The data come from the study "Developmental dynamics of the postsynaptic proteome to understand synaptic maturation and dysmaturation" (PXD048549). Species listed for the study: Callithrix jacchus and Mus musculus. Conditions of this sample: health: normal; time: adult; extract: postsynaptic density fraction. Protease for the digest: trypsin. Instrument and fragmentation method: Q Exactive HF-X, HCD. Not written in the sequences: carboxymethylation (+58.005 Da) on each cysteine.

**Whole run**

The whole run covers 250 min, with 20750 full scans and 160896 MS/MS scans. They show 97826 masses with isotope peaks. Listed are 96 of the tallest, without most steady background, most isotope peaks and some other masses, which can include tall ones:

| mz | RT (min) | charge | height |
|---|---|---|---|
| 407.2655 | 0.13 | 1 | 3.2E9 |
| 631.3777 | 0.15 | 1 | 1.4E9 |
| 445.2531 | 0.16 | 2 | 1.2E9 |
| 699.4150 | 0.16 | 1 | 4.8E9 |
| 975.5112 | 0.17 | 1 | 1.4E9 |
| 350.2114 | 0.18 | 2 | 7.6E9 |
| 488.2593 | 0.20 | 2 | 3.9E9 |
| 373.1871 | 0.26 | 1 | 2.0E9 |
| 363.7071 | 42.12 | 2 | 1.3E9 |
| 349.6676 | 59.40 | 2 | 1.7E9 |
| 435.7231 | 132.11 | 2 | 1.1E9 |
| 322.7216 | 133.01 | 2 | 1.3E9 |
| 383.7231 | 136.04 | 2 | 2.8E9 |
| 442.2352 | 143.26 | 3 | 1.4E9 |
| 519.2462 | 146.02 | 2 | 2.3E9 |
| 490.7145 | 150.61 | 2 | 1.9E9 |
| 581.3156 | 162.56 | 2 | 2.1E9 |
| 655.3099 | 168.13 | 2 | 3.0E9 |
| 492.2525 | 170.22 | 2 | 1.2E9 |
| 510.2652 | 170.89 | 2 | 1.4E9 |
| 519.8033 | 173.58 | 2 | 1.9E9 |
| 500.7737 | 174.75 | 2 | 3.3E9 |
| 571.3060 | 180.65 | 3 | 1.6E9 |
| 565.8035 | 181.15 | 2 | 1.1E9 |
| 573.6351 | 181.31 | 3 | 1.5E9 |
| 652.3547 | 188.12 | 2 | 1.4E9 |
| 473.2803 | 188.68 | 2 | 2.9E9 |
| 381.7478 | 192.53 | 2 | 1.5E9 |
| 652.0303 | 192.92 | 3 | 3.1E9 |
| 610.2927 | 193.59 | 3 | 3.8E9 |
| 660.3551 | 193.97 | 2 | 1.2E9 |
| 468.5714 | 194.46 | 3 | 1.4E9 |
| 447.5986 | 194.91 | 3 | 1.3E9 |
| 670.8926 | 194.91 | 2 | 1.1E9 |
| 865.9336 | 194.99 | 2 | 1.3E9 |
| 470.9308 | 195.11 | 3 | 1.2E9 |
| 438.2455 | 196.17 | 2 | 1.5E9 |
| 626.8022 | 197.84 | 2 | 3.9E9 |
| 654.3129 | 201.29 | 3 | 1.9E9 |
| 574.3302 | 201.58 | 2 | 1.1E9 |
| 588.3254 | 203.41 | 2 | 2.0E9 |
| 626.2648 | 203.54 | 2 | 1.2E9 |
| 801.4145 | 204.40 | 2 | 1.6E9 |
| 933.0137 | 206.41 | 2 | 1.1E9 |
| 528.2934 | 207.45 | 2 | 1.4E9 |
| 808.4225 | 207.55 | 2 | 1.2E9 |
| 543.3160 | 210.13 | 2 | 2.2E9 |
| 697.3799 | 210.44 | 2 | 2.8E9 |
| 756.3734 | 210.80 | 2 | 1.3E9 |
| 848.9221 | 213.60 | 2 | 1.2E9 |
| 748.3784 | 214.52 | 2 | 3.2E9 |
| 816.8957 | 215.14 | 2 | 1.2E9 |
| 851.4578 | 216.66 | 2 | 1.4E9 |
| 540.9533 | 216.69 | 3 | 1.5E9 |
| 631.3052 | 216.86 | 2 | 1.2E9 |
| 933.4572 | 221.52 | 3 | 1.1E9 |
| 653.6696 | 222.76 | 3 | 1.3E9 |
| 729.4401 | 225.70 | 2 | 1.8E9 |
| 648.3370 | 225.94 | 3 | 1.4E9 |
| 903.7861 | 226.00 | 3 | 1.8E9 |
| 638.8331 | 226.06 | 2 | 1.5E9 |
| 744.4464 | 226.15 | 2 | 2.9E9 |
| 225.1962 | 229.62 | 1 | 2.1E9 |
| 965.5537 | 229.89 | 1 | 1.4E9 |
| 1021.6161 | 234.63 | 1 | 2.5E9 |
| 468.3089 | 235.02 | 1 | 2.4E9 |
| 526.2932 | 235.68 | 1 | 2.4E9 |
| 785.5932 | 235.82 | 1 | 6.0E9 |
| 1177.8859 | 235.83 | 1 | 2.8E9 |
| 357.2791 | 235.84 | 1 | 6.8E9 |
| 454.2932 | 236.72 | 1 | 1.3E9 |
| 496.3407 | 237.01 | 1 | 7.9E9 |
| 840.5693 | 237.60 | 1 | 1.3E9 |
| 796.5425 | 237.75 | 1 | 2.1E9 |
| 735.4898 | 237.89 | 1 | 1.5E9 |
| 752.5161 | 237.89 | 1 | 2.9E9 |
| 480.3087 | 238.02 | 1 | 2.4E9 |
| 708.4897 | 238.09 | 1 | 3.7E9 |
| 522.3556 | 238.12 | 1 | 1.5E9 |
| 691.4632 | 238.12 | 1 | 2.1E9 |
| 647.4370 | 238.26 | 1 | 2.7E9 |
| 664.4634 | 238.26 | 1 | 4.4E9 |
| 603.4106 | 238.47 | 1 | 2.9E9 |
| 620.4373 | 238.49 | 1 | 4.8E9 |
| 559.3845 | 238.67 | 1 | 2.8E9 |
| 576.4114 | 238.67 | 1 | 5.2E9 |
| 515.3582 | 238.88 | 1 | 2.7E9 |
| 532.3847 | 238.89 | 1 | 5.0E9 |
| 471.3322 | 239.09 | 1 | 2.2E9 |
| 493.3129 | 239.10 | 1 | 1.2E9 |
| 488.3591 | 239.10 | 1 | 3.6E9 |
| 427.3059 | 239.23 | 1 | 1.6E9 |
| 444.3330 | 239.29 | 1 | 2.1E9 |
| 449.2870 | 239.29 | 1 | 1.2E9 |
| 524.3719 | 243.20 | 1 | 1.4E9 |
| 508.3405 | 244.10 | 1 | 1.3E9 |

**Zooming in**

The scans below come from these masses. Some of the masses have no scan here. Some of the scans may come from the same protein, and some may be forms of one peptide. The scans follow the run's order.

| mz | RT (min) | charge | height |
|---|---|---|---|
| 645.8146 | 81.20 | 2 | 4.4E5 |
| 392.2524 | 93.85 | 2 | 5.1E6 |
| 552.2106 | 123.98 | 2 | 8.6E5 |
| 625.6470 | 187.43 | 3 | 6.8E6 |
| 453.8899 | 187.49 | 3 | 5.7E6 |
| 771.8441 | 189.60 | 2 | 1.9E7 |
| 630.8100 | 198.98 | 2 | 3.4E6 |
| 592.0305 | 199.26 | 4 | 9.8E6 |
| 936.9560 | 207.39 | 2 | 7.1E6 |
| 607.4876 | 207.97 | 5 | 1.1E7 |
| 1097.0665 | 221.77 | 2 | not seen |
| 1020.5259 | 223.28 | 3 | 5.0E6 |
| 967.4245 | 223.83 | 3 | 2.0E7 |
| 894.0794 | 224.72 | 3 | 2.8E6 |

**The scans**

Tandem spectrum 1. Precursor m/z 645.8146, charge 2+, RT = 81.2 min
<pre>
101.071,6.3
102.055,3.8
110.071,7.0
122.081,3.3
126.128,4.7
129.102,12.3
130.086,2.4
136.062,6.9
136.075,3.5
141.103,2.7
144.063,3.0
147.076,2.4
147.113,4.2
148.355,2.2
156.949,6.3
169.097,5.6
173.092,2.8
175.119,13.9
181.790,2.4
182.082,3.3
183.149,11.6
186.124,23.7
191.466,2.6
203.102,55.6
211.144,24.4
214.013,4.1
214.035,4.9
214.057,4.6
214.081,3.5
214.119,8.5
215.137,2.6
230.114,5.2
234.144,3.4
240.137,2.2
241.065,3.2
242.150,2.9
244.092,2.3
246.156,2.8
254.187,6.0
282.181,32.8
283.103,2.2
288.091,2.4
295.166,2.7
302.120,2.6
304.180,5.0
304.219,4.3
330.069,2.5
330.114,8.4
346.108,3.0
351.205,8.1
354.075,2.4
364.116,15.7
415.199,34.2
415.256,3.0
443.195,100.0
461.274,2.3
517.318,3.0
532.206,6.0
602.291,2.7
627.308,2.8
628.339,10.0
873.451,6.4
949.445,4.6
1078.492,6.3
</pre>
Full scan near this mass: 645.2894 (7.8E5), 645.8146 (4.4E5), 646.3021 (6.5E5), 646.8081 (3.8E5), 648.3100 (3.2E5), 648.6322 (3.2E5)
Annotation: nothing assigned
Possible identities: unassigned

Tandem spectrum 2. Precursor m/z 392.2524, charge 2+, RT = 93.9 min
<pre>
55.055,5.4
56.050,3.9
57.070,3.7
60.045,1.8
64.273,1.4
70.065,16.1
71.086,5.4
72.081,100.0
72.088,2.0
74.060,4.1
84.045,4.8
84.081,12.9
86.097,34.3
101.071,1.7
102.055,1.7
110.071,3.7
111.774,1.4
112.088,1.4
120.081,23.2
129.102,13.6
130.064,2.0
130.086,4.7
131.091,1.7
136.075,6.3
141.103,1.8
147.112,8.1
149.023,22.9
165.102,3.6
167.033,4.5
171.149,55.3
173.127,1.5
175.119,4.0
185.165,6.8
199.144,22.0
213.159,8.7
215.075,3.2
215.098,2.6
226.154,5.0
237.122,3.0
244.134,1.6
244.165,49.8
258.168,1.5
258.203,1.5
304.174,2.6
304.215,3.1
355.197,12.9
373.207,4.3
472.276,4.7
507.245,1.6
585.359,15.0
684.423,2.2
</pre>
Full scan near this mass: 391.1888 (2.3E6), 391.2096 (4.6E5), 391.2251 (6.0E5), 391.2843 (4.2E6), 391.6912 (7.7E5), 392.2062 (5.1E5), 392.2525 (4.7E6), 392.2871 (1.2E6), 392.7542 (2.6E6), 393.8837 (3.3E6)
Annotation: 147.112 = y1 +K; 244.165 = y2 +P; 472.276 = y4 +LD; 585.359 = y5 +I; 684.423 = y6 +V; 199.144 = b2 +VV; 129.102 = y1-18; 130.086 = y1-17; 226.154 = y2-18; 171.149 = a2; 185.165 = int. VI-28; 213.159 = int. VI; 70.065 = imm P; 72.081 = imm V; 84.081 = imm K-17; 86.097 = imm L/I
Possible identities: {"VVILDPK": "99%"}
Protein: E3 ubiquitin-protein ligase TRIM56 (Trim56, Q80VI1, Mus musculus)

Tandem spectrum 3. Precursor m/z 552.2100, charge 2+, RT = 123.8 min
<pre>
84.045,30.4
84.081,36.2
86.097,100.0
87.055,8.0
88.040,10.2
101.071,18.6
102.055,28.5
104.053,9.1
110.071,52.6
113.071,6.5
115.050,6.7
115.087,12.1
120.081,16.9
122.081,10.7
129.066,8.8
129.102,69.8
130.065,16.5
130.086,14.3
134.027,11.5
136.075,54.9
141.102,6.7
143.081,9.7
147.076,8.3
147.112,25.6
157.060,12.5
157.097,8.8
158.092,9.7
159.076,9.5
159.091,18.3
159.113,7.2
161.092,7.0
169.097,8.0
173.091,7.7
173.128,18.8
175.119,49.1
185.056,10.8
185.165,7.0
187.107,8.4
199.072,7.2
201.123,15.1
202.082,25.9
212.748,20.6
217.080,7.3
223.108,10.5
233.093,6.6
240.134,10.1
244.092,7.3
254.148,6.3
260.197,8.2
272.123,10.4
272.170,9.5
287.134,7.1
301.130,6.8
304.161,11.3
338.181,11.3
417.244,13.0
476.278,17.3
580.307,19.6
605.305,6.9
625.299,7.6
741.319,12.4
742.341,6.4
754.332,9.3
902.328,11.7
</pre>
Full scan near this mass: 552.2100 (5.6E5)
Annotation: 175.119 = y1 +R; 304.161 = y2 +E; 417.244 = y3 +L; 580.307 = y4 +Y; 741.319 = y5 +C; 902.328 = y6 +C; 202.082 = b2 +SN; 158.092 = y1-17; 287.134 = y2-17; 185.056 = b2-17; 84.045 = imm E-18; 86.097 = imm L/I; 87.055 = imm N; 102.055 = imm E; 136.075 = imm Y
Possible identities: {"SNCCYLER": "99%"}
Protein: Exocyst complex component 2 (EXOC2, F7GMW4)

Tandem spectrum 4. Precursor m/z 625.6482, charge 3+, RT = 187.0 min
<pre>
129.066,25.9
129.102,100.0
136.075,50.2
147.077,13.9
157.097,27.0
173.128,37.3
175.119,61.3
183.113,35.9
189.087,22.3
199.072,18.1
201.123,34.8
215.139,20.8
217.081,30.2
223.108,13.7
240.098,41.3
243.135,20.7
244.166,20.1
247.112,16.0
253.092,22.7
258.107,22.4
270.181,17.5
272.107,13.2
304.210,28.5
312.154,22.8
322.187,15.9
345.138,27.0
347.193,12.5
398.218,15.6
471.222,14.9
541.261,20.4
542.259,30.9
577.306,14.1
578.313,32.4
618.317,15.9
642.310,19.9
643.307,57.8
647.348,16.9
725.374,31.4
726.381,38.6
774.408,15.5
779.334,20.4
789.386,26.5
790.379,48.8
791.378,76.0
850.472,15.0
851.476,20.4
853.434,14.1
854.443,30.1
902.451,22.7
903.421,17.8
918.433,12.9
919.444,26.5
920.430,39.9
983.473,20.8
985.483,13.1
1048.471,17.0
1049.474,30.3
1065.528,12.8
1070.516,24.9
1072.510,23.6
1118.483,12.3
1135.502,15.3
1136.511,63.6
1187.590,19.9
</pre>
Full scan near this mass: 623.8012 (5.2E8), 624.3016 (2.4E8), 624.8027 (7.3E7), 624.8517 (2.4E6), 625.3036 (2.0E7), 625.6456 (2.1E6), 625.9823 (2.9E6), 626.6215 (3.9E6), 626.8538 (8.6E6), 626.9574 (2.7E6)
Annotation: 244.166 = y2 +PK; 647.348 = y5 +FQQ; 1187.590 = y11; 157.097 = b2 +GV; 270.181 = b3 +L; 129.102 = a2
Possible identities: {"GVLECKPGEASVFQQPK": "90%"}
Protein: Exocyst complex component 2 (EXOC2, F7GMW4)

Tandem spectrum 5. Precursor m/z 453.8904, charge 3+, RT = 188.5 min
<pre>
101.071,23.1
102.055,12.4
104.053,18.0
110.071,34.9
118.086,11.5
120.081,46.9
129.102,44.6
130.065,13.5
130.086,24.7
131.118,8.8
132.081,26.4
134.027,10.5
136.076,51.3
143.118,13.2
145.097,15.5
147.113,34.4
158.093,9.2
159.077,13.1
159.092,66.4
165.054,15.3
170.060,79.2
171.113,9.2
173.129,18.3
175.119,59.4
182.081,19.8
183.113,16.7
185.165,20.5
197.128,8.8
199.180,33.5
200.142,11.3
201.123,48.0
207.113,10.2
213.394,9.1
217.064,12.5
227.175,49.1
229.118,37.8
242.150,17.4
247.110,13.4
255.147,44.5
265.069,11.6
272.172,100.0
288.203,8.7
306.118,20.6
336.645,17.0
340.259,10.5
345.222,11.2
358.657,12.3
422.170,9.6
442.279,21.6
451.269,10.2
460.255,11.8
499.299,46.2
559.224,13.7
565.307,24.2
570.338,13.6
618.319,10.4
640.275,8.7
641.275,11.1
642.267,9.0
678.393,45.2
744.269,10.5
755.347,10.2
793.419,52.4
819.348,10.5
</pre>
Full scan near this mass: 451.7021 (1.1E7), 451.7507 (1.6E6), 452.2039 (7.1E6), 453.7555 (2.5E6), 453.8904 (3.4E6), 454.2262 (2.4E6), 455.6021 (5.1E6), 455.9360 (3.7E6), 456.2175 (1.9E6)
Annotation: 147.113 = y1 +K; 422.170 = y3 +NC; 559.224 = y4 +H; 819.348 = y6 +LM[Oxidation]; 129.102 = y1-18; 130.086 = y1-17; 642.267 = y5-64; 755.347 = y6-64; 272.172 = a2; 101.071 = imm Q; 104.053 = imm M; 110.071 = imm H; 159.092 = imm W
Possible identities: {"WILQLM[Oxidation]HNCK": "90%"}
Protein: Exocyst complex component 2 (EXOC2, F7GMW4)

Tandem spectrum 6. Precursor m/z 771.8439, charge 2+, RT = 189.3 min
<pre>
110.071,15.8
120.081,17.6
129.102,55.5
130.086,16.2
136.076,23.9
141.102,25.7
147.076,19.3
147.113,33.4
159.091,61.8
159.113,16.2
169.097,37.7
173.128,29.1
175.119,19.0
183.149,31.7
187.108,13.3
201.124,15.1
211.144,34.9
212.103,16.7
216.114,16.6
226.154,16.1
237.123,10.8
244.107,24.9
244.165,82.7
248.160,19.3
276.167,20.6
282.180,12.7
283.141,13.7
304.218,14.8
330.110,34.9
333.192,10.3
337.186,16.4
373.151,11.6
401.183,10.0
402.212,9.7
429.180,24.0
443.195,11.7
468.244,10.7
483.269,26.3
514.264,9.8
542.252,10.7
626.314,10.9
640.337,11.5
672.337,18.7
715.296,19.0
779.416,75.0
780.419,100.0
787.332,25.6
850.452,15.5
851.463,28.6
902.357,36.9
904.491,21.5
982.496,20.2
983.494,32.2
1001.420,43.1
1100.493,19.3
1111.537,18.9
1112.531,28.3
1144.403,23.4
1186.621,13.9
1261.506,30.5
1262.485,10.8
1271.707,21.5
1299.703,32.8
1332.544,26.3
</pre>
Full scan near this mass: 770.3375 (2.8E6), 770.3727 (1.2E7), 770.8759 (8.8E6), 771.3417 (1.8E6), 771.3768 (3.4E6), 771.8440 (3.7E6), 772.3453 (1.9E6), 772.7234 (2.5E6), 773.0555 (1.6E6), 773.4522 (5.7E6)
Annotation: 147.113 = y1 +K; 248.160 = y2 +T; 468.244 = y4 +GY; 626.314 = y6 +GT; 787.332 = y7 +C; 902.357 = y8 +D; 1001.420 = y9 +V; 1100.493 = y10 +V; 1261.506 = y11 +C; 1332.544 = y12 +A; 715.296 = y13^2 +P; 211.144 = b2 +LP; 282.180 = b3 +A; 443.195 = b4 +C; 129.102 = y1-18; 130.086 = y1-17; 183.149 = a2; 330.110 = int. PAC; 429.180 = int. PACV; 136.076 = imm Y
Possible identities: {"LPACVVDCGTGYTK": "99%"}
Protein: Actin-related protein 3 (ACTR3, F7GST1)

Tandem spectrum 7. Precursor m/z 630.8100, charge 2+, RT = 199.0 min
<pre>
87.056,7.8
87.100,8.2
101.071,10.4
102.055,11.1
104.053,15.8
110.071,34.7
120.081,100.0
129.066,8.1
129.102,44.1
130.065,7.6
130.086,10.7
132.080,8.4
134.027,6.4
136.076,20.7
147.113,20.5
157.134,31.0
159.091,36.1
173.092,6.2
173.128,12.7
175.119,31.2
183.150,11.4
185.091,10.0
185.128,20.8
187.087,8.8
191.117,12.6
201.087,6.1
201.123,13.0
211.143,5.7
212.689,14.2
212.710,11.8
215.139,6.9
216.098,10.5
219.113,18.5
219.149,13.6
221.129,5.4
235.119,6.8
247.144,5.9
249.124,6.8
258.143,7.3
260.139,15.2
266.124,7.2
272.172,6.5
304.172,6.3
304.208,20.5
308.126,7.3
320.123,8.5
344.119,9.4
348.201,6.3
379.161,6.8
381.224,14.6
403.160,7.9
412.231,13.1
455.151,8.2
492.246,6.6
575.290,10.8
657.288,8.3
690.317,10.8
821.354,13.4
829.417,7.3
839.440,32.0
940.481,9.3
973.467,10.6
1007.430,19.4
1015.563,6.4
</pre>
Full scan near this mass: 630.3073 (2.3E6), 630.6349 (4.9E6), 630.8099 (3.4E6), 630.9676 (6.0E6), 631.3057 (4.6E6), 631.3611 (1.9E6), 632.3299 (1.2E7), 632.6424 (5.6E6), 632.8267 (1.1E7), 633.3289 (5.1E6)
Annotation: 175.119 = y1 +R; 272.172 = y2 +P; 973.467 = y8; 403.160 = b3 +TWD; 260.139 = a2; 87.056 = imm N; 159.091 = imm W
Possible identities: {"TWDCVLVNPR": "65%"}
Protein: 85/88 kDa calcium-independent phospholipase A2 (PLA2G6, U3DIK8), if the peptide is right

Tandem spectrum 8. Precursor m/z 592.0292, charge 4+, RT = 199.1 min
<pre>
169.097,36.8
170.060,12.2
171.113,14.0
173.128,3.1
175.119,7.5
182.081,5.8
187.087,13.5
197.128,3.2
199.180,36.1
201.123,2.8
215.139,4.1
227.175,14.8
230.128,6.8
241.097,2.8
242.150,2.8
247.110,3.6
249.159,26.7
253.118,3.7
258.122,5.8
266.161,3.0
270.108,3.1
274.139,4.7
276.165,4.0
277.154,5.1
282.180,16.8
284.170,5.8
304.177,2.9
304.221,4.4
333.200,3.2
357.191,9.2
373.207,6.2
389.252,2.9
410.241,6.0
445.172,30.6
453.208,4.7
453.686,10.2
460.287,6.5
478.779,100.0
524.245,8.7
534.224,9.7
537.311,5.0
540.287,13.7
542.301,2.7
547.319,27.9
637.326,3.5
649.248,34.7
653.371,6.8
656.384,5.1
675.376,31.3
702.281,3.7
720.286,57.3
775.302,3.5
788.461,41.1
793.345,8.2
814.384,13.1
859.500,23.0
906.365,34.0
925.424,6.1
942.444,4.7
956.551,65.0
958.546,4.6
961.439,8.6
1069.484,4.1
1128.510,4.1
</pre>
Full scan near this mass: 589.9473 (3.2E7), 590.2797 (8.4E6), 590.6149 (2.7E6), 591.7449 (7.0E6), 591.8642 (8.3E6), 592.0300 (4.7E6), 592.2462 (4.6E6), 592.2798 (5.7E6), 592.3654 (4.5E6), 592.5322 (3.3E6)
Annotation: 284.170 = y2 +HK; 540.287 = y5 +GAQ; 653.371 = y6 +I; 814.384 = y7 +C; 942.444 = y8 +Q; 1128.510 = y9 +W; 277.154 = b2 +YL; 1069.484 = b10; 266.161 = y2-18; 925.424 = y8-17; 249.159 = a2
Possible identities: {"YLSDLHAPGDPAWQCIGAQHK": "90%"}
Protein: Exocyst complex component 2 (EXOC2, F7GMW4)
Apparently also in the isolation window: LLPALQSAITR/2 at m/z 591.87, with 175.119 = y1; 227.175 = b2; 276.165 = y2; 389.252 = y3; 460.287 = y4; 547.319 = y5; 675.376 = y6; 788.461 = y7; 859.500 = y8; 956.551 = y9

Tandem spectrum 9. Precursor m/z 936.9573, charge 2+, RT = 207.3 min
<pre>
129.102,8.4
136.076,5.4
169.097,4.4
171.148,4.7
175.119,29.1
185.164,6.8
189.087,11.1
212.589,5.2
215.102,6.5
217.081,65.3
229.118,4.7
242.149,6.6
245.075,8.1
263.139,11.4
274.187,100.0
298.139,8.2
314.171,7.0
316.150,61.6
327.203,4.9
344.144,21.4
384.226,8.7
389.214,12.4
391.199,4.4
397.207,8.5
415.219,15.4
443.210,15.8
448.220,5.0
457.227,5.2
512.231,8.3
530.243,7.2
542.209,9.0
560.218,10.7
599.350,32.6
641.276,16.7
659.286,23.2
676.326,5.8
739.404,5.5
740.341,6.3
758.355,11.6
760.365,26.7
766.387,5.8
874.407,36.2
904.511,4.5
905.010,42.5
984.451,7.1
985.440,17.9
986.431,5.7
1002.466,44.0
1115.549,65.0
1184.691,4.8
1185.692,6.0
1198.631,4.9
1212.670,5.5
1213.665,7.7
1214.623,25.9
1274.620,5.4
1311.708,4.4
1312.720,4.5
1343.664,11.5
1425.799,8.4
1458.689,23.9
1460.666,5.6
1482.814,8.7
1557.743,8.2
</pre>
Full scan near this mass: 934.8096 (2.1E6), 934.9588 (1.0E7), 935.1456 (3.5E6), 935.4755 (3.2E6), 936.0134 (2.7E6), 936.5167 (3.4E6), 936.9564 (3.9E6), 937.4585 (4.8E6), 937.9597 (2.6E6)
Annotation: 175.119 = y1 +R; 274.187 = y2 +V; 389.214 = y3 +D; 599.350 = y5 +PI; 760.365 = y6 +C; 874.407 = y7 +N; 1002.466 = y8 +Q; 1115.549 = y9 +I; 1214.623 = y10 +V; 1343.664 = y11 +E; 1458.689 = y12 +D; 1557.743 = y13 +V; 217.081 = b2 +SE; 316.150 = b3 +V; 415.219 = b4 +V; 530.243 = b5 +D; 659.286 = b6 +E; 758.355 = b7 +V; 984.451 = y8-18; 985.440 = y8-17; 298.139 = b3-18; 397.207 = b4-18; 512.231 = b5-18; 641.276 = b6-18; 740.341 = b7-18; 189.087 = a2; 215.102 = int. VD; 229.118 = int. EV; 242.149 = int. IQ; 245.075 = int. DE; 314.171 = int. VVD; 344.144 = int. VDE; 443.210 = int. EVVD; 457.227 = int. DEVI
Possible identities: {"SEVVDEVIQNCPIDVR": "99%"}
Protein: Actin-related protein 3 (ACTR3, F7GST1)

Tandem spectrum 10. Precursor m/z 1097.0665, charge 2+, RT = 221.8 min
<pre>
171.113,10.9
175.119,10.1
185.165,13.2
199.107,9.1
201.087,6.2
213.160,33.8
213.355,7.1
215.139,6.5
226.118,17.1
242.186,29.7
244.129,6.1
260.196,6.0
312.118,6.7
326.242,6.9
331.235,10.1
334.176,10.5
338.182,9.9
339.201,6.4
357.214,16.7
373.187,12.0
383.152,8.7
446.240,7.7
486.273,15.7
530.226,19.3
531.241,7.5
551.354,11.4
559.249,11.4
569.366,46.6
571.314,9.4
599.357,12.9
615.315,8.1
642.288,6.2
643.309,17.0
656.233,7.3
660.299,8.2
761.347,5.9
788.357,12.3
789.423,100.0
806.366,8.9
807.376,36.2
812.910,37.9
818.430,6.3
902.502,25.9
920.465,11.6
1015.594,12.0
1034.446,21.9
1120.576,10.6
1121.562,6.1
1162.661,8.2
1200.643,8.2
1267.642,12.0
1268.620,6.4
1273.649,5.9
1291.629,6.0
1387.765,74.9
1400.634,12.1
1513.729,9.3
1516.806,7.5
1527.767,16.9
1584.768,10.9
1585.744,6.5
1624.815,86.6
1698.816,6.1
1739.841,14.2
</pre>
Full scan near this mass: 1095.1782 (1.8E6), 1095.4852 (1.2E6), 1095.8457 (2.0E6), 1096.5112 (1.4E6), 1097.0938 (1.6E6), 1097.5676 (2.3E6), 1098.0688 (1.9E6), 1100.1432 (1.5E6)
Annotation: 260.196 = y2 +IK; 331.235 = y3 +A; 789.423 = y7; 902.502 = y8 +I; 1015.594 = y9 +I; 1162.661 = y10 +F; 1387.765 = y12 +PQ; 1516.806 = y13 +E; 171.113 = b2 +LG; 334.176 = b3 +Y; 806.366 = b8; 1291.629 = b12; 242.186 = y2-18; 559.249 = b6-17; 660.299 = b7-17; 788.357 = b8-18; 373.187 = int. PQF; 486.273 = int. PQFI; 530.226 = int. PSCIA; 599.357 = int. PQFII; 643.309 = int. PSCIAI
Possible identities: {"LGYAGNTEPQFIIPSCIAIK": "99%"}
Protein: Actin-related protein 3 (ACTR3, F7GST1)

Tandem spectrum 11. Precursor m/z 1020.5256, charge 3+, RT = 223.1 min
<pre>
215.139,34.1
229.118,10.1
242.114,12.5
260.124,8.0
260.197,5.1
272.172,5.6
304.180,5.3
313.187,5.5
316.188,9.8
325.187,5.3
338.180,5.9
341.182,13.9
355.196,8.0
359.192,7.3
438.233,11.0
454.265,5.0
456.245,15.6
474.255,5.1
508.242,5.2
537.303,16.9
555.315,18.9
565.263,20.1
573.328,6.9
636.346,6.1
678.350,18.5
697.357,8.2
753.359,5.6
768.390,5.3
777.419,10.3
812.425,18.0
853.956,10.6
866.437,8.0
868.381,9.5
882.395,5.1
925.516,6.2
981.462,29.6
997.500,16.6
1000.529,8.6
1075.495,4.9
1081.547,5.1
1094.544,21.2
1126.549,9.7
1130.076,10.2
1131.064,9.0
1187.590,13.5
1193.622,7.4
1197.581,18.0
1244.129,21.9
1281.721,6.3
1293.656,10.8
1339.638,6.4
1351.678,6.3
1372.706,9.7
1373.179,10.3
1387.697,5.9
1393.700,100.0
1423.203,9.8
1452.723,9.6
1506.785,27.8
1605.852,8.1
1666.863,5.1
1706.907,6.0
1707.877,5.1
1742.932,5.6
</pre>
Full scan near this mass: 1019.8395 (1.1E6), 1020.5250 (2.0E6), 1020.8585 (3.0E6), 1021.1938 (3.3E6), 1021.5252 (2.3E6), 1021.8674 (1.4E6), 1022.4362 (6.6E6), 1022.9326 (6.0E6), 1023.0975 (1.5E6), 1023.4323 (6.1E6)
Annotation: 260.197 = y2 +IK; 508.242 = y4 +SC; 565.263 = y5 +G; 678.350 = y6 +I; 777.419 = y7 +V; 997.500 = y9 +GY; 1126.549 = y10 +E; 1197.581 = y11 +A; 1393.700 = y13 +PV; 697.357 = y13^2; 1506.785 = y14 +I; 1605.852 = y15 +V; 1742.932 = y16 +H; 1000.529 = y19^2 +GVT; 1130.076 = y22^2 +SGD; 1187.590 = y23^2 +D; 1244.129 = y24^2 +I; 1293.656 = y25^2 +V; 1372.706 = y27^2 +GT; 1423.203 = y28^2 +T; 215.139 = b2 +TL; 316.188 = b3 +T; 474.255 = b5 +GT; 573.328 = b6 +V; 1666.863 = b17; 355.196 = b4-18; 456.245 = b5-18; 555.315 = b6-18; 768.390 = b16-18^2; 229.118 = int. ID; 242.114 = int. TGT-18; 260.124 = int. TGT; 338.180 = int. VTH; 359.192 = int. TGTV
Possible identities: {"TLTGTVIDSGDGVTHVIPVAEGYVIGSCIK": "99%"}
Protein: Actin-related protein 3 (ACTR3, F7GST1)

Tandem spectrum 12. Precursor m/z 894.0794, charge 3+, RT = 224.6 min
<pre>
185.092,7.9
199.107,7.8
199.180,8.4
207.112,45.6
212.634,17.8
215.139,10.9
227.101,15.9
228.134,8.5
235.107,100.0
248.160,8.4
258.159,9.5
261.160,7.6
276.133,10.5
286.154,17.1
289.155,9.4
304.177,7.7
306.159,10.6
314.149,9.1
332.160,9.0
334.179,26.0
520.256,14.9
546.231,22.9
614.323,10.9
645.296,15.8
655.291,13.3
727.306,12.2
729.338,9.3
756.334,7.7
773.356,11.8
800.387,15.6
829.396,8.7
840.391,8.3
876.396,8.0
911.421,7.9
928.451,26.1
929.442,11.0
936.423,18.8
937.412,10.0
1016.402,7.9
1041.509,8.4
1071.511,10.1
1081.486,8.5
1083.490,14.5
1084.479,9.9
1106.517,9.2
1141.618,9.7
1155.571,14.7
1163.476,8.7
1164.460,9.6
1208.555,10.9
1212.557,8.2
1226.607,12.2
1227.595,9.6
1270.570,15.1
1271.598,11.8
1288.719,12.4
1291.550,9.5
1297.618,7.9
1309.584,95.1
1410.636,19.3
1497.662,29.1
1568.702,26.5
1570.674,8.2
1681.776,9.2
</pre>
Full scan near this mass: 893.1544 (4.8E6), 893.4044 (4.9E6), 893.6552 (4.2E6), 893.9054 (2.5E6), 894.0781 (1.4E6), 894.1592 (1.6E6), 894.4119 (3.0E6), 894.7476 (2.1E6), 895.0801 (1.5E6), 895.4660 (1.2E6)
Annotation: 248.160 = y2 +TK; 546.231 = y4 +CH; 645.296 = y5 +V; 773.356 = y6 +Q; 936.423 = y7 +Y; 1083.490 = y8 +F; 1309.584 = y10 +PE; 655.291 = y10^2; 1410.636 = y11 +T; 1497.662 = y12 +S; 1568.702 = y13 +A; 1681.776 = y14 +L; 235.107 = b2 +YA; 334.179 = b3 +V; 520.256 = b4 +W; 1270.570 = b12; 314.149 = y5-18^2; 756.334 = y6-17; 207.112 = a2; 199.107 = int. TP; 227.101 = int. PE; 228.134 = int. QV; 258.159 = int. VW-28; 286.154 = int. VW; 332.160 = int. SML
Possible identities: {"YAVWFGGSMLASTPEFYQVCHTK": "99%"}
Protein: Actin-related protein 3 (ACTR3, F7GST1)
Apparently also in the isolation window: LLNNGDKWEAEIAANIQADYLYR/3 at m/z 894.12, with 614.323 = y4; 800.387 = y6; 928.451 = y7; 1155.571 = y9; 1226.607 = y10

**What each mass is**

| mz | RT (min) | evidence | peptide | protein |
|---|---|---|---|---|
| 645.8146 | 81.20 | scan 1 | unknown | - |
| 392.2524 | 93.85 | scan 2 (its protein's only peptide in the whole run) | VVILDPK | Trim56 (rests on one peptide) |
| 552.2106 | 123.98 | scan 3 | SNCCYLER | EXOC2 |
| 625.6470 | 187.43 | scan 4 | GVLECKPGEASVFQQPK | EXOC2 |
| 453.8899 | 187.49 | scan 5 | WILQLM[Oxidation]HNCK | EXOC2 |
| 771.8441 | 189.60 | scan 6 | LPACVVDCGTGYTK | ACTR3 |
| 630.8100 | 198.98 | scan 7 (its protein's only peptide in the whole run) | TWDCVLVNPR (uncertain) | PLA2G6, if the peptide is right (rests on one peptide) |
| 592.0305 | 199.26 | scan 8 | YLSDLHAPGDPAWQCIGAQHK | EXOC2 |
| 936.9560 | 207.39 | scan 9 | SEVVDEVIQNCPIDVR | ACTR3 |
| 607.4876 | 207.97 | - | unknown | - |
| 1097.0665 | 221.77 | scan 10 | LGYAGNTEPQFIIPSCIAIK | ACTR3 |
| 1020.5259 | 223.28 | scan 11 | TLTGTVIDSGDGVTHVIPVAEGYVIGSCIK | ACTR3 |
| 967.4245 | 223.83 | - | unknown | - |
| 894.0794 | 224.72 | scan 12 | YAVWFGGSMLASTPEFYQVCHTK | ACTR3 |

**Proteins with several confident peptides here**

- Scans 3, 4, 5 and 8: 4 peptides of Exocyst complex component 2 (EXOC2, F7GMW4). These scans cover residues 359-389, 634-650 and 716-723 of its 924 residues.
- Scans 6, 9, 10, 11 and 12: 5 peptides of Actin-related protein 3 (ACTR3, F7GST1). These scans cover residues 5-38, 162-191, 297-312 and 375-397 of its 418 residues.